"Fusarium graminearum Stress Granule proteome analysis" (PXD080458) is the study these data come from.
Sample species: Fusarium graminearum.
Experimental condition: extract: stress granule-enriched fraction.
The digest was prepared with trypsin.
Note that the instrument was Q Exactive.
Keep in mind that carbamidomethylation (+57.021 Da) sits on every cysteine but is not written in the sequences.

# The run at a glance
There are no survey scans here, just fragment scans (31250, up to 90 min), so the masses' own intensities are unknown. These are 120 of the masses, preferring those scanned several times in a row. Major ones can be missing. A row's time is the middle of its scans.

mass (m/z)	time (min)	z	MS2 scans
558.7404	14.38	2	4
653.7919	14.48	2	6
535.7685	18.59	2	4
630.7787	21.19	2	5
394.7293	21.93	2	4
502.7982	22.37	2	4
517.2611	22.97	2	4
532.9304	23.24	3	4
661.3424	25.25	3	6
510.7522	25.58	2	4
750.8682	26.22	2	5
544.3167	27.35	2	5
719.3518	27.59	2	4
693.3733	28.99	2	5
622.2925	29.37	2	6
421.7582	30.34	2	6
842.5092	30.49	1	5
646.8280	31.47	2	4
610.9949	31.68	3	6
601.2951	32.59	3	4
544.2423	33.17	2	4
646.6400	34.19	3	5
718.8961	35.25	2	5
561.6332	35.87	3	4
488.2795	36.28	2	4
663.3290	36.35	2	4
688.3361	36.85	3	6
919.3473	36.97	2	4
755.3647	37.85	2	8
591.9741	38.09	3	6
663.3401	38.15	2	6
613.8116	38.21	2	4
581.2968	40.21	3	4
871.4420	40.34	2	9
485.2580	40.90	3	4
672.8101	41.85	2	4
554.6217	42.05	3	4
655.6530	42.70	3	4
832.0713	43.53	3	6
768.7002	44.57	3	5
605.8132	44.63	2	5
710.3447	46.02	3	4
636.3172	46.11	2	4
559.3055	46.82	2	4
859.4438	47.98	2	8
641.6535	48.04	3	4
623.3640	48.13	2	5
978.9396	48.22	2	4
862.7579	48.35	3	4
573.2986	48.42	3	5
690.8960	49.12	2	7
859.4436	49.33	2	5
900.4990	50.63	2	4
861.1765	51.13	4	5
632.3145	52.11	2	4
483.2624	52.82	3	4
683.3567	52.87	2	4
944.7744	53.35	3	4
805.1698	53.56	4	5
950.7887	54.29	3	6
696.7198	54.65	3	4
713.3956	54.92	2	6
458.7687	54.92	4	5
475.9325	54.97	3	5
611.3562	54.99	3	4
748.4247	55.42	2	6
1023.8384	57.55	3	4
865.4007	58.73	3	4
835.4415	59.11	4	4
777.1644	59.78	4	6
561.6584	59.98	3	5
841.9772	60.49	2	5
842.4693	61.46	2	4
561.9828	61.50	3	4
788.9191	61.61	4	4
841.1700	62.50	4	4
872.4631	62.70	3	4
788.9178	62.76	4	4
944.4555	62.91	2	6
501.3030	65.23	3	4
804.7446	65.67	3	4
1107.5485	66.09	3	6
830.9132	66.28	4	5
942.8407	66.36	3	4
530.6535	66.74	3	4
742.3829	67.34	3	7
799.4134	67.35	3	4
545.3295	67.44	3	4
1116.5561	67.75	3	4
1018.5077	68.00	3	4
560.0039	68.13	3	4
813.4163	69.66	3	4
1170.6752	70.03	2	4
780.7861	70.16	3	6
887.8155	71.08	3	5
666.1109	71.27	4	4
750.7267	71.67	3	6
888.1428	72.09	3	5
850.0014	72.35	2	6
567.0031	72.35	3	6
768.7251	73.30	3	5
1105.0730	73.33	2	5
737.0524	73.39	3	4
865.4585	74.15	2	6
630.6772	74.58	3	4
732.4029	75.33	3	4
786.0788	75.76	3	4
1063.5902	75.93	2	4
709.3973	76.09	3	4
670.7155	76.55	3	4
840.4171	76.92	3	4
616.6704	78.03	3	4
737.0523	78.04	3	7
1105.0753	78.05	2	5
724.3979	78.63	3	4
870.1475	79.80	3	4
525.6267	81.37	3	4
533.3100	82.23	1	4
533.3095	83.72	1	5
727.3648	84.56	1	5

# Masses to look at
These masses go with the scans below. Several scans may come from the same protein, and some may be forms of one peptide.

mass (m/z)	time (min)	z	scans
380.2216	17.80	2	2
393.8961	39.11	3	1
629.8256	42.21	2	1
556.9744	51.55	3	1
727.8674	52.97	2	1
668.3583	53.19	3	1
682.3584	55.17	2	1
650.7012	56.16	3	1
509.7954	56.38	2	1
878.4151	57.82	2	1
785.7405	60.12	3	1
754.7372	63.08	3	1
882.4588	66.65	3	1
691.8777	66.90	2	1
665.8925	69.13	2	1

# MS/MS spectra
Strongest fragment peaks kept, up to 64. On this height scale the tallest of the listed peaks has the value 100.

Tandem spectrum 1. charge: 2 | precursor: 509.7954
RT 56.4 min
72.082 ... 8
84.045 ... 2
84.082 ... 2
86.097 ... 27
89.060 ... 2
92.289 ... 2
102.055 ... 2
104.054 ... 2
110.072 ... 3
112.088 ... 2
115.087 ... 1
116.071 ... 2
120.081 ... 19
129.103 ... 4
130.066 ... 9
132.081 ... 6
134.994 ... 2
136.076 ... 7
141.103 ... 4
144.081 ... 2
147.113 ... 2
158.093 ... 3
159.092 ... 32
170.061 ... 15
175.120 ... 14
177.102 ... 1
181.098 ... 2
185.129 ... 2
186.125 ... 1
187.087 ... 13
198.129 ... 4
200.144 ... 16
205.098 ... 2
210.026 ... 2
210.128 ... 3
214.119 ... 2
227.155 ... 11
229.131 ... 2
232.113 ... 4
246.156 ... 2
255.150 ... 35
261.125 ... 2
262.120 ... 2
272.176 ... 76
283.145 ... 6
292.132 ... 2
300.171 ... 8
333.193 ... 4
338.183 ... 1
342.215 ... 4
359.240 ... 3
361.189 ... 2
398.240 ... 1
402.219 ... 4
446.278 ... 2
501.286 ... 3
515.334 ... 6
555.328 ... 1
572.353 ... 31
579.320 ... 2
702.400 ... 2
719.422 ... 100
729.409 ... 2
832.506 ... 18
Suggested sequence: WIFGGVLAR
Confidence: firm
Interpreted peaks: y1 = 175.12, y2 = 246.16, y3 = 359.24, y5 = 515.33, y6 = 572.35, y7 = 719.42, y8 = 832.51, b2 = 300.17, y1-NH3 = 158.09, y2-NH3 = 229.13, y3-NH3 = 342.22, y6-NH3 = 555.33, y7-NH3 = 702.40, a2 = 272.18, prec-NH3++ = 501.29, int FG-CO = 177.10, int LA = 185.13, int FG = 205.10, int GGV = 214.12, int FGG = 262.12, int FGGV = 361.19, imm(V) = 72.08, imm(L/I) = 86.10, imm(R-NH3) = 112.09, imm(F) = 120.08, imm(W) = 159.09

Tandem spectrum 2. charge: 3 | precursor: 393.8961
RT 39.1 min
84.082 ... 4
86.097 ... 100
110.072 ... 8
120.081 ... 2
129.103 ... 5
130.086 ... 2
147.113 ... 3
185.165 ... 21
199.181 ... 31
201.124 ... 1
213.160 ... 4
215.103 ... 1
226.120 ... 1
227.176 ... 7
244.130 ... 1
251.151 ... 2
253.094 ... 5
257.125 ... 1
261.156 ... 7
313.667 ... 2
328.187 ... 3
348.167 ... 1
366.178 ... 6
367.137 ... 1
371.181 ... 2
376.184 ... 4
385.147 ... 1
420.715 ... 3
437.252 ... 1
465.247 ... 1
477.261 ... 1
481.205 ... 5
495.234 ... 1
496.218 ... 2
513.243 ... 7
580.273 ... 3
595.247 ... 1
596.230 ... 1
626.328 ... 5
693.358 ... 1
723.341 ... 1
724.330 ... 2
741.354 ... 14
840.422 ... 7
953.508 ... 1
Suggested sequence: LILVDLHDNK
Confidence: firm
Interpreted peaks: y1 = 147.11, y2 = 261.16, y3 = 376.18, y4 = 513.24, y4++ = 257.13, y5 = 626.33, y5++ = 313.67, y6 = 741.35, y6++ = 371.18, y7 = 840.42, y7++ = 420.72, y8 = 953.51, y8++ = 477.26, b2 = 227.18, y1-H2O = 129.10, y1-NH3 = 130.09, y2-NH3 = 244.13, y4-H2O = 495.23, y4-NH3 = 496.22, y6-H2O = 723.34, y6-NH3 = 724.33, a2 = 199.18, int LV-CO = 185.17, int LV = 213.16, int VD = 215.10, int LH = 251.15, int HD = 253.09, int LVD = 328.19, int DLH = 366.18, int HDN = 367.14, int VDLH = 465.25, int DLHD = 481.21, imm(K-NH3) = 84.08, imm(L/I) = 86.10, imm(H) = 110.07

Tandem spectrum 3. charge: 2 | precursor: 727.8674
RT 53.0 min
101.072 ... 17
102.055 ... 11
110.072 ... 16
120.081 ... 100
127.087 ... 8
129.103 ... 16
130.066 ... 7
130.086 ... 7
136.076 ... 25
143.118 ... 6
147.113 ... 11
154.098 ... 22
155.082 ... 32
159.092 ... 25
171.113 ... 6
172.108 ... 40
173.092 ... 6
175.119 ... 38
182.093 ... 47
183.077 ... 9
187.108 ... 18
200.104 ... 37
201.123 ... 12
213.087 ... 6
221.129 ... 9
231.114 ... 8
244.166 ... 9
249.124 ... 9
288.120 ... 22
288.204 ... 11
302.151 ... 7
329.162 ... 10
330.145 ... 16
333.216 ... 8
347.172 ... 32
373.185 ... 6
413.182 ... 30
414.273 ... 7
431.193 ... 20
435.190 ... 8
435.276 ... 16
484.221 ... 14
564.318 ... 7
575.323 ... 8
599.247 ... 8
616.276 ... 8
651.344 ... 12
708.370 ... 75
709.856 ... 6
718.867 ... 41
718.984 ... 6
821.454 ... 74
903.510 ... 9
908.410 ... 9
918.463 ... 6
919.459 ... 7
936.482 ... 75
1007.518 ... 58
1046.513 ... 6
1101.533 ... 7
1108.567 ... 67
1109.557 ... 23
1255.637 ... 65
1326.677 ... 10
Suggested sequence: QAFTADLGSEFLR
Confidence: firm
Interpreted peaks: y1 = 175.12, y2 = 288.20, y3 = 435.28, y4 = 564.32, y5 = 651.34, y6 = 708.37, y7 = 821.45, y8 = 936.48, y9 = 1007.52, y10 = 1108.57, y11 = 1255.64, y12 = 1326.68, b2 = 200.10, b3 = 347.17, y8-H2O = 918.46, y8-NH3 = 919.46, b2-H2O = 182.09, b2-NH3 = 183.08, b3-H2O = 329.16, b3-NH3 = 330.15, b4-NH3 = 431.19, b6-H2O = 616.28, a1 = 101.07, a2 = 172.11, prec-H2O++ = 718.87, int LG-CO = 143.12, int TA-H2O = 155.08, int LG = 171.11, int TA = 173.09, int FT-CO = 221.13, int FT-H2O = 231.11, int FT = 249.12, int TAD = 288.12, int FTAD = 435.19, imm(E) = 102.06, imm(F) = 120.08

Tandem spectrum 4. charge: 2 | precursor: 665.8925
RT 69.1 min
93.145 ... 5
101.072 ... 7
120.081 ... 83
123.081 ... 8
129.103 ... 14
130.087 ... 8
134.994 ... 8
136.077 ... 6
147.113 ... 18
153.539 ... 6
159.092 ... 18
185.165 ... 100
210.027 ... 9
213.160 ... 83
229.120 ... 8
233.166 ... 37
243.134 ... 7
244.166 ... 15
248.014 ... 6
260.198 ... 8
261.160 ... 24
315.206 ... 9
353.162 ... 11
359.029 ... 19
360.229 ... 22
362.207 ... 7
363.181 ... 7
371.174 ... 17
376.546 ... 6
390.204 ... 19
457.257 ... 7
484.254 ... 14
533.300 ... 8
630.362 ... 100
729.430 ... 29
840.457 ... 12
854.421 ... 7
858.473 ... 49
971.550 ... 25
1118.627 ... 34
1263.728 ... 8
Suggested sequence: VLFLEVPSWLK
Confidence: firm
Interpreted peaks: y1 = 147.11, y2 = 260.20, y5 = 630.36, y6 = 729.43, y7 = 858.47, y8 = 971.55, y9 = 1118.63, b2 = 213.16, b3 = 360.23, y1-H2O = 129.10, y1-NH3 = 130.09, y7-H2O = 840.46, a2 = 185.17, int EV = 229.12, int LF-CO = 233.17, int LE = 243.13, int LF = 261.16, int PSW-H2O = 353.16, int PSW = 371.17, int FLE = 390.20, int PSWL = 484.25, imm(F) = 120.08, imm(W) = 159.09

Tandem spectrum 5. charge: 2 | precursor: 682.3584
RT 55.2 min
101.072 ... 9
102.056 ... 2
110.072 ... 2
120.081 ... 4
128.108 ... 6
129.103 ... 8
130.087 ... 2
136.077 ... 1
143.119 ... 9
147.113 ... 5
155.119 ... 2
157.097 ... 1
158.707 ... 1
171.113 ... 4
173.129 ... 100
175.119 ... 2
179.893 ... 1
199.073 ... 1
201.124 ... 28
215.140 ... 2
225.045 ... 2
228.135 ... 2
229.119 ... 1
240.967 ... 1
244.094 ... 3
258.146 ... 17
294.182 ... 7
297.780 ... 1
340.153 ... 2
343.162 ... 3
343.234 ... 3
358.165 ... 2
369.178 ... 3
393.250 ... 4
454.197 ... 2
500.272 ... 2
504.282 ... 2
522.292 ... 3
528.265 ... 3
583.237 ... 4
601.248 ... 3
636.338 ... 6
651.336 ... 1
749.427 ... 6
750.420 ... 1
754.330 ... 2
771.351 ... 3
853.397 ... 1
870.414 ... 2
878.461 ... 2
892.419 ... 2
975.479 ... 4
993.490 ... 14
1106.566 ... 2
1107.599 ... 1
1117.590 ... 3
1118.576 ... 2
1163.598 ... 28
Suggested sequence: no reliable match

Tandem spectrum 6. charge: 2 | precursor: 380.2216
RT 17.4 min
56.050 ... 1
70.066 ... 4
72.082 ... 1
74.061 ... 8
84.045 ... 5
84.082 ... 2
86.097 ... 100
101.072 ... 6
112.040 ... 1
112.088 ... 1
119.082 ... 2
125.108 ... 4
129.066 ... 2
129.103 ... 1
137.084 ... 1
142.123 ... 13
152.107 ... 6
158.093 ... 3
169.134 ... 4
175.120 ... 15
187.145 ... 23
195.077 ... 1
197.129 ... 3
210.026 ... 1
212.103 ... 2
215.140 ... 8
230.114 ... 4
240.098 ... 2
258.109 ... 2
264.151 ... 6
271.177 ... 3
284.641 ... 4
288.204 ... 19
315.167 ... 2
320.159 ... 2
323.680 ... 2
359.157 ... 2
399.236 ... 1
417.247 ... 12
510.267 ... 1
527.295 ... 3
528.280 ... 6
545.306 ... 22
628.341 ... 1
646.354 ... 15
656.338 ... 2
Suggested sequence: none found

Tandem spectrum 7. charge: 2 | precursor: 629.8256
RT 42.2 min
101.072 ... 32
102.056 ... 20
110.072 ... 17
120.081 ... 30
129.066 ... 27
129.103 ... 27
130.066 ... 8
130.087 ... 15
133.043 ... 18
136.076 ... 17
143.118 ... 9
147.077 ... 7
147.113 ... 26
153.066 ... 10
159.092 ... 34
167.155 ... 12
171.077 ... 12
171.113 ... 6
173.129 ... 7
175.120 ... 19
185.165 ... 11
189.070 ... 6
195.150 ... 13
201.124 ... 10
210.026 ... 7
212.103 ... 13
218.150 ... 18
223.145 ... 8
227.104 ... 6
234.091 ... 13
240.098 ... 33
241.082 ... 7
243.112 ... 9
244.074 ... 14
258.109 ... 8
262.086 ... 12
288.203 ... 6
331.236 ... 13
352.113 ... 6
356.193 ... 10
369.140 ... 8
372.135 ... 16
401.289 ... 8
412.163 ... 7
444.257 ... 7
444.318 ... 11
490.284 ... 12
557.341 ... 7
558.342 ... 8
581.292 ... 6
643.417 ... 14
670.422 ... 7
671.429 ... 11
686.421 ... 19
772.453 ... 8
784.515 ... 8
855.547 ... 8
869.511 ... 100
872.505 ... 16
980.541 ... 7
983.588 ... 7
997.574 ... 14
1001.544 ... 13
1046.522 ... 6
Suggested sequence: CTQPELELIR
Confidence: firm
Interpreted peaks: y1 = 175.12, y2 = 288.20, y3 = 401.29, y5 = 643.42, y6 = 772.45, y7 = 869.51, y8 = 997.57, b2 = 262.09, y8-NH3 = 980.54, y8-H2O++ = 490.28, b2-H2O = 244.07, b3-H2O = 372.14, a1 = 133.04, a2 = 234.09, imm(Q) = 101.07, imm(E) = 102.06
Likely also present: EQEWNQLLAK, 2+, precursor 629.82. Ions: y1 = 147.11, y2 = 218.15, b2 = 258.11, y3 = 331.24, y4 = 444.32, y6 = 686.42, y7 = 872.51, y8 = 1001.54

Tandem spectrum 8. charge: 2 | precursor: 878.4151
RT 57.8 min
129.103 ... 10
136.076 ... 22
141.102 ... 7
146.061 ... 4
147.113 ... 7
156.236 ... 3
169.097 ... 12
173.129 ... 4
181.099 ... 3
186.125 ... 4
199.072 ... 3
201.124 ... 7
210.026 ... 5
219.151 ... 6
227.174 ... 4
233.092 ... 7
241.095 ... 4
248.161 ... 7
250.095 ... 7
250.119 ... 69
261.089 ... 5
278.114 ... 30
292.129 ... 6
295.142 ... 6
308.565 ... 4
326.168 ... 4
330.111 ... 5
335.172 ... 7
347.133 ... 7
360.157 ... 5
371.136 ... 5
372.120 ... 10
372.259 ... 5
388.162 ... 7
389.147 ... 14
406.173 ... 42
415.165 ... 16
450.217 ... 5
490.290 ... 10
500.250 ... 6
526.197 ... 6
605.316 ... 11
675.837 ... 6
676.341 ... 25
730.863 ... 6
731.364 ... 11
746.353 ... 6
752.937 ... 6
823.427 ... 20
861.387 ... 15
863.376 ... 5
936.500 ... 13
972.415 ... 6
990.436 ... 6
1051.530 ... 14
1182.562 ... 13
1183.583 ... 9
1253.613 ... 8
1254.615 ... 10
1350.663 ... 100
Suggested sequence: NYQPAMDLFADELTK
Confidence: firm
Interpreted peaks: y1 = 147.11, y2 = 248.16, y4 = 490.29, y5 = 605.32, y7 = 823.43, y8 = 936.50, y9 = 1051.53, y10 = 1182.56, y11 = 1253.61, y12 = 1350.66, y12++ = 675.84, b2 = 278.11, b3 = 406.17, y1-H2O = 129.10, y13-H2O++ = 730.86, b2-NH3 = 261.09, b3-H2O = 388.16, b3-NH3 = 389.15, a2 = 250.12, int PA-CO = 141.10, int PA = 169.10, int YQ = 292.13, int MDL = 360.16, int PAMD = 415.17, imm(Y) = 136.08, y11 isotope = 1254.62

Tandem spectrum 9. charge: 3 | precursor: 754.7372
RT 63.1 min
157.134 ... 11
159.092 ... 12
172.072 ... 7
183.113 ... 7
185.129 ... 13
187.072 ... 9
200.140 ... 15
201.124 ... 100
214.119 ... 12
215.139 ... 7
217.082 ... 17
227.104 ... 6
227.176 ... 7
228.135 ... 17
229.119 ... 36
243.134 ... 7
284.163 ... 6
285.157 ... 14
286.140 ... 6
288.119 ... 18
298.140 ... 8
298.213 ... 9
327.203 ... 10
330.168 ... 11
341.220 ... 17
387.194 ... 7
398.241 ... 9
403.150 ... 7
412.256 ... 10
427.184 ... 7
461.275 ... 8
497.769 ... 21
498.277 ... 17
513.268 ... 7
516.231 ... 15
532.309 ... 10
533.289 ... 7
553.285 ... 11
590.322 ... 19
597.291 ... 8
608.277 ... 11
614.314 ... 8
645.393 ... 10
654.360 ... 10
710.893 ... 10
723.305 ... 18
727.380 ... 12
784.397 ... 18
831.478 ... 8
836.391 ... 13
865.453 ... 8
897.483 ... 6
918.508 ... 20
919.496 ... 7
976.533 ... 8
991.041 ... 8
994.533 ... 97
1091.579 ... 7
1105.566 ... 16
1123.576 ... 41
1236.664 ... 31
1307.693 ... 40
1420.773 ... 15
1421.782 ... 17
Suggested sequence: unassigned

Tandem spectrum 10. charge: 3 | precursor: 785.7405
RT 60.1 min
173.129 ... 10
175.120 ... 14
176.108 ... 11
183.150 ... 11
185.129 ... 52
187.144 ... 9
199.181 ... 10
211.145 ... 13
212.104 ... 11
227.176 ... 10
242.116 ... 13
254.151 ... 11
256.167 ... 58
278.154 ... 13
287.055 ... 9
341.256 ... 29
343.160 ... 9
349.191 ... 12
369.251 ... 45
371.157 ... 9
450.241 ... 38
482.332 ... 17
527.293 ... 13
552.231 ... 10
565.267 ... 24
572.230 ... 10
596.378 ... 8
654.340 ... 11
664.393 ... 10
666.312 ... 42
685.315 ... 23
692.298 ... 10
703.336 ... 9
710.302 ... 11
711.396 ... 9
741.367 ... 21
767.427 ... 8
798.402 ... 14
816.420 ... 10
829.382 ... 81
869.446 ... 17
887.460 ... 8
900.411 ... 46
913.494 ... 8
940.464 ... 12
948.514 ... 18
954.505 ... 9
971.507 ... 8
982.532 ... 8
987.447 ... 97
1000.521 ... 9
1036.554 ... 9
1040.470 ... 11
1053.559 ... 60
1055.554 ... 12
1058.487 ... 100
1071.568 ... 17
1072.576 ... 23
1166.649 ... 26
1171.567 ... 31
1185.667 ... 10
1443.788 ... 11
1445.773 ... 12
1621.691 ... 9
Suggested sequence: LAAIINDTTGTLIASAYTDTAMK
Confidence: firm
Interpreted peaks: y2 = 278.15, y3 = 349.19, y4 = 450.24, y5 = 565.27, y6 = 666.31, y7 = 829.38, y8 = 900.41, y9 = 987.45, y10 = 1058.49, y11 = 1171.57, b2 = 185.13, b3 = 256.17, b4 = 369.25, b5 = 482.33, b6 = 596.38, b7 = 711.40, b9 = 913.49, b11 = 1071.57, y10-H2O = 1040.47, b11-H2O = 1053.56, b12-H2O = 1166.65, a4 = 341.26, int II-CO = 199.18, int II = 227.18, int IND = 343.16, b11 isotope = 1072.58

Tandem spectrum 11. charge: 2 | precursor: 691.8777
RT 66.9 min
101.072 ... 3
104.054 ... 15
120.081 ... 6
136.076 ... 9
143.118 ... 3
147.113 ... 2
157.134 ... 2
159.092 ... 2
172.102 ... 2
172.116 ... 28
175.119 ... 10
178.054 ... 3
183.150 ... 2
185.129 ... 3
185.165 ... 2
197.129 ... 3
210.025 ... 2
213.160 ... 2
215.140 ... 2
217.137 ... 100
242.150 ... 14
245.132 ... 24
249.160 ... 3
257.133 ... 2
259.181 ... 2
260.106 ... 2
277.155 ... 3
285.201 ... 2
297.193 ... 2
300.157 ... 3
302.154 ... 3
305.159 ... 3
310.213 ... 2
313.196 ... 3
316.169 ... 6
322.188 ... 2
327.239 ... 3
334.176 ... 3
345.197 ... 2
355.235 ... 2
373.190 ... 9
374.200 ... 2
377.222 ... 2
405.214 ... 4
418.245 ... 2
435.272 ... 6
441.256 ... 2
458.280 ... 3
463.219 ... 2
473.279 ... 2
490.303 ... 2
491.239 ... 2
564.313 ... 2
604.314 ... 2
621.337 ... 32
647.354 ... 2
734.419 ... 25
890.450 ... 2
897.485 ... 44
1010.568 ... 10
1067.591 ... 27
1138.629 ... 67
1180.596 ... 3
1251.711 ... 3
Suggested sequence: MIAGLYLGEIFR
Confidence: firm
Interpreted peaks: y1 = 175.12, y2 = 322.19, y3 = 435.27, y4 = 564.31, y5 = 621.34, y6 = 734.42, y7 = 897.49, y8 = 1010.57, y9 = 1067.59, y10 = 1138.63, y11 = 1251.71, b2 = 245.13, b3 = 316.17, b4 = 373.19, y2-NH3 = 305.16, y3-NH3 = 418.25, y5-NH3 = 604.31, a2 = 217.14, a4 = 345.20, int IA-CO = 157.13, int IA = 185.13, int IAG = 242.15, int LY-CO = 249.16, int LY = 277.16, int LGE = 300.16, int GLY = 334.18, int IAGL = 355.24, int AGLY = 405.21, int YLGE = 463.22, imm(M) = 104.05, imm(F) = 120.08, imm(Y) = 136.08

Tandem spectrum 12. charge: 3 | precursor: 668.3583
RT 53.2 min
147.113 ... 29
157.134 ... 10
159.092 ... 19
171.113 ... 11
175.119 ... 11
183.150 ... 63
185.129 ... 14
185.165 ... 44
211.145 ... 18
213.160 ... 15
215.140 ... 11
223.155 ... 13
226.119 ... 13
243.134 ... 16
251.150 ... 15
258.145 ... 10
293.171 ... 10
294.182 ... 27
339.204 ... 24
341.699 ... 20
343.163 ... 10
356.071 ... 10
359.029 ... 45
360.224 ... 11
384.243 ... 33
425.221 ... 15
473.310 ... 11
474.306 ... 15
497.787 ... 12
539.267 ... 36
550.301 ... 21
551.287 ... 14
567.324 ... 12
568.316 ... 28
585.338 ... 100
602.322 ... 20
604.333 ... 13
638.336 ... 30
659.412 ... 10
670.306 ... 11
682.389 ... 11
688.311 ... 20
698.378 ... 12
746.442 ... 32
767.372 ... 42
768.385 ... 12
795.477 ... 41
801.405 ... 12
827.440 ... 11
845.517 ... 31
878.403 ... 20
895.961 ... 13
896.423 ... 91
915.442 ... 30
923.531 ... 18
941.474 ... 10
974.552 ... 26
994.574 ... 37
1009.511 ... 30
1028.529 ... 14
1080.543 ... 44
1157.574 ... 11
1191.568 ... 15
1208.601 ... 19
Suggested sequence: KLNTQPIQAIEEVNMFK
Confidence: firm
Interpreted peaks: y1 = 147.11, y2 = 294.18, y3 = 425.22, y4 = 539.27, y5 = 638.34, y6 = 767.37, y7 = 896.42, y8 = 1009.51, y9 = 1080.54, y10 = 1208.60, b5 = 585.34, b5++ = 293.17, b6 = 682.39, b6++ = 341.70, b7 = 795.48, b8 = 923.53, b9 = 994.57, b9++ = 497.79, y7-H2O = 878.40, y10-NH3 = 1191.57, b3-NH3 = 339.20, b5-H2O = 567.32, b5-NH3 = 568.32, int AI-CO = 157.13, int PI-CO = 183.15, int AI = 185.13, int PI = 211.15, int IE-CO = 215.14, int QP = 226.12, int IE = 243.13, int EVN = 343.16

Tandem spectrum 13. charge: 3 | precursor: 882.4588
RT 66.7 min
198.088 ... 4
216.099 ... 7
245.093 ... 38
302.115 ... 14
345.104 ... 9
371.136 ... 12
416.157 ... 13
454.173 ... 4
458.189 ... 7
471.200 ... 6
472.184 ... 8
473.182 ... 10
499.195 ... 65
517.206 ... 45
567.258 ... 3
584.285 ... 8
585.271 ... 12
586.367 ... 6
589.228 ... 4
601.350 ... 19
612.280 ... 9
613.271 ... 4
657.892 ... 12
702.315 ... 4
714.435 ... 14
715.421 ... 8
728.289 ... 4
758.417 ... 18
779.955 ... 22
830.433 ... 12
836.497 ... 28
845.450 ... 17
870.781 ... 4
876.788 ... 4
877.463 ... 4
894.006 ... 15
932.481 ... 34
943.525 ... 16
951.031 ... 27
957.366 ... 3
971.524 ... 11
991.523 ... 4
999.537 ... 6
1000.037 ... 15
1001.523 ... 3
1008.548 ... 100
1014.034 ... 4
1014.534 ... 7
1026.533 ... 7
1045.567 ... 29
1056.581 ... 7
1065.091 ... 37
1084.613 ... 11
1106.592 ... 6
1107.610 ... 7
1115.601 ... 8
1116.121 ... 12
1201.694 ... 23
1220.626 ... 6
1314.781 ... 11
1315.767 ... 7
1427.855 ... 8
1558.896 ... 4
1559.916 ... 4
Suggested sequence: IPLGFTFSYPATQNYIDEGILQR selected as M+2
Confidence: good
Interpreted peaks: y5 = 586.37, y6 = 715.42, y7 = 830.43, y8 = 943.53, y9 = 1106.59, y10 = 1220.63, b9 = 1026.53, b7-H2O = 758.42, b8-H2O = 845.45

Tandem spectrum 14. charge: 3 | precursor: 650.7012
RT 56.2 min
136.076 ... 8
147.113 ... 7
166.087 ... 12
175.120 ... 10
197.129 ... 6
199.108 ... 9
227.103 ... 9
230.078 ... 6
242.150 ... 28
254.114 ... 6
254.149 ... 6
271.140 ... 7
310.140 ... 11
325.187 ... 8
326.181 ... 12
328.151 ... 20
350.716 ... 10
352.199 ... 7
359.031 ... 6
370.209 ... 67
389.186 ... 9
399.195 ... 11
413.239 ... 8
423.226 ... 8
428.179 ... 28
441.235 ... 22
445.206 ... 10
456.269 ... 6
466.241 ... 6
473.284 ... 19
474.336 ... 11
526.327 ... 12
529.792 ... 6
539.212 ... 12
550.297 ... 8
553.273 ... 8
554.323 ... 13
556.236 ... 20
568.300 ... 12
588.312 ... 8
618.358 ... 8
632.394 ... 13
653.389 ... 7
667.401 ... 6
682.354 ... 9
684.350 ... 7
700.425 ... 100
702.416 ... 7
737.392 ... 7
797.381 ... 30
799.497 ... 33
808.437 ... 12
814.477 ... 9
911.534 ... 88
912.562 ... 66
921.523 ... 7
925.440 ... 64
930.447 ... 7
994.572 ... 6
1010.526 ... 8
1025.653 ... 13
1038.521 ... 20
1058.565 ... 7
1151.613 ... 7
Suggested sequence: unknown

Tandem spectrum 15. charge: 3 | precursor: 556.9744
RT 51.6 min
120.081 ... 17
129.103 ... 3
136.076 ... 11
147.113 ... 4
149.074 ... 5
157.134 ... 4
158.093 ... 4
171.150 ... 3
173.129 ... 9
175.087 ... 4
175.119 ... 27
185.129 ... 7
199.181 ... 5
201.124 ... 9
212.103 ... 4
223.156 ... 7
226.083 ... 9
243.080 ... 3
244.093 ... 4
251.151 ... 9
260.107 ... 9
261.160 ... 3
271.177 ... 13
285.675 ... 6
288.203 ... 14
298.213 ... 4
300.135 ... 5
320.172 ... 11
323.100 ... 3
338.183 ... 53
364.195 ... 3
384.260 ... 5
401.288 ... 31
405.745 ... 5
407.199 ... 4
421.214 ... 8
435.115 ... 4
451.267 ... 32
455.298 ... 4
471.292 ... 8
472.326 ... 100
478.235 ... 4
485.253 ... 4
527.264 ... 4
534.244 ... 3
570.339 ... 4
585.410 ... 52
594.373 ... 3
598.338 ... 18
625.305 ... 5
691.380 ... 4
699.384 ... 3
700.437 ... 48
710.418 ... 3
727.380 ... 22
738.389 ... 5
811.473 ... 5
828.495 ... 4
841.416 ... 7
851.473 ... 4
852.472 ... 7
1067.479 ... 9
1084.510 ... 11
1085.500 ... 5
Suggested sequence: SIHIFENQDIALLR
Confidence: firm
Interpreted peaks: y1 = 175.12, y2 = 288.20, y3 = 401.29, y4 = 472.33, y5 = 585.41, y6 = 700.44, y7 = 828.50, b2 = 201.12, b3 = 338.18, b4 = 451.27, b5 = 598.34, b6 = 727.38, b6++ = 364.20, b7 = 841.42, b7++ = 421.21, b9 = 1084.51, y1-NH3 = 158.09, y2-NH3 = 271.18, y3-NH3 = 384.26, y4-NH3 = 455.30, y7-NH3 = 811.47, y7-H2O++ = 405.75, b3-H2O = 320.17, b9-NH3 = 1067.48, b9-NH3++ = 534.24, a2 = 173.13, a5 = 570.34, a6 = 699.38, int IA-CO = 157.13, int IA = 185.13, int IH-CO = 223.16, int EN-H2O = 226.08, int EN = 244.09, int IH = 251.15, int IF = 261.16, int IAL = 298.21, int HIFE = 527.26, imm(F) = 120.08

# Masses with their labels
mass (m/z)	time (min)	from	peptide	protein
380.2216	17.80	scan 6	unknown	-
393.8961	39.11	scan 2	LILVDLHDNK	Phosphotransferase (A0A4V6J9L4)
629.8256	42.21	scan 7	CTQPELELIR	Phosphotransferase (A0A4V6J9L4)
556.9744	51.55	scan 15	SIHIFENQDIALLR	Phosphotransferase (A0A4V6J9L4)
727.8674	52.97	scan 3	QAFTADLGSEFLR	Uncharacterized protein (A0A4E9DBC3)
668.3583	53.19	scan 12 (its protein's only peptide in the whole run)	KLNTQPIQAIEEVNMFK	EGD1 (rests on one peptide)
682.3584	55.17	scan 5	unknown	-
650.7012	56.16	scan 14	unknown	-
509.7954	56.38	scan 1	WIFGGVLAR	Uncharacterized protein (A0A4E9DBC3)
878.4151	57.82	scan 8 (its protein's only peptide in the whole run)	NYQPAMDLFADELTK	FES1 (rests on one peptide)
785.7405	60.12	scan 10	LAAIINDTTGTLIASAYTDTAMK	Phosphotransferase (A0A4V6J9L4)
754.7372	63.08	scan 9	unknown	-
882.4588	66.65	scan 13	IPLGFTFSYPATQNYIDEGILQR selected as M+2	Phosphotransferase (A0A4V6J9L4)
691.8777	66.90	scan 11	MIAGLYLGEIFR	Phosphotransferase (A0A4V6J9L4)
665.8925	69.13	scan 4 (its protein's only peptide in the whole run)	VLFLEVPSWLK	Inositol polyphosphate-related phosphatase domain-containing protein (A0A2H3FZA7) (rests on one peptide)

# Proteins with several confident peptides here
- Scans 1 and 3: 2 peptides of Uncharacterized protein (FUG_LOCUS230240, A0A4E9DBC3, Gibberella zeae). These scans cover residues 424-432 and 506-518 of its 573 residues.
- Scans 2, 7, 10, 11, 13 and 15: 6 peptides of Phosphotransferase (MDCFG202_LOCUS430949, A0A4V6J9L4, Gibberella zeae). These scans cover residues 227-249, 281-303, 377-412 and 448-457 of its 567 residues.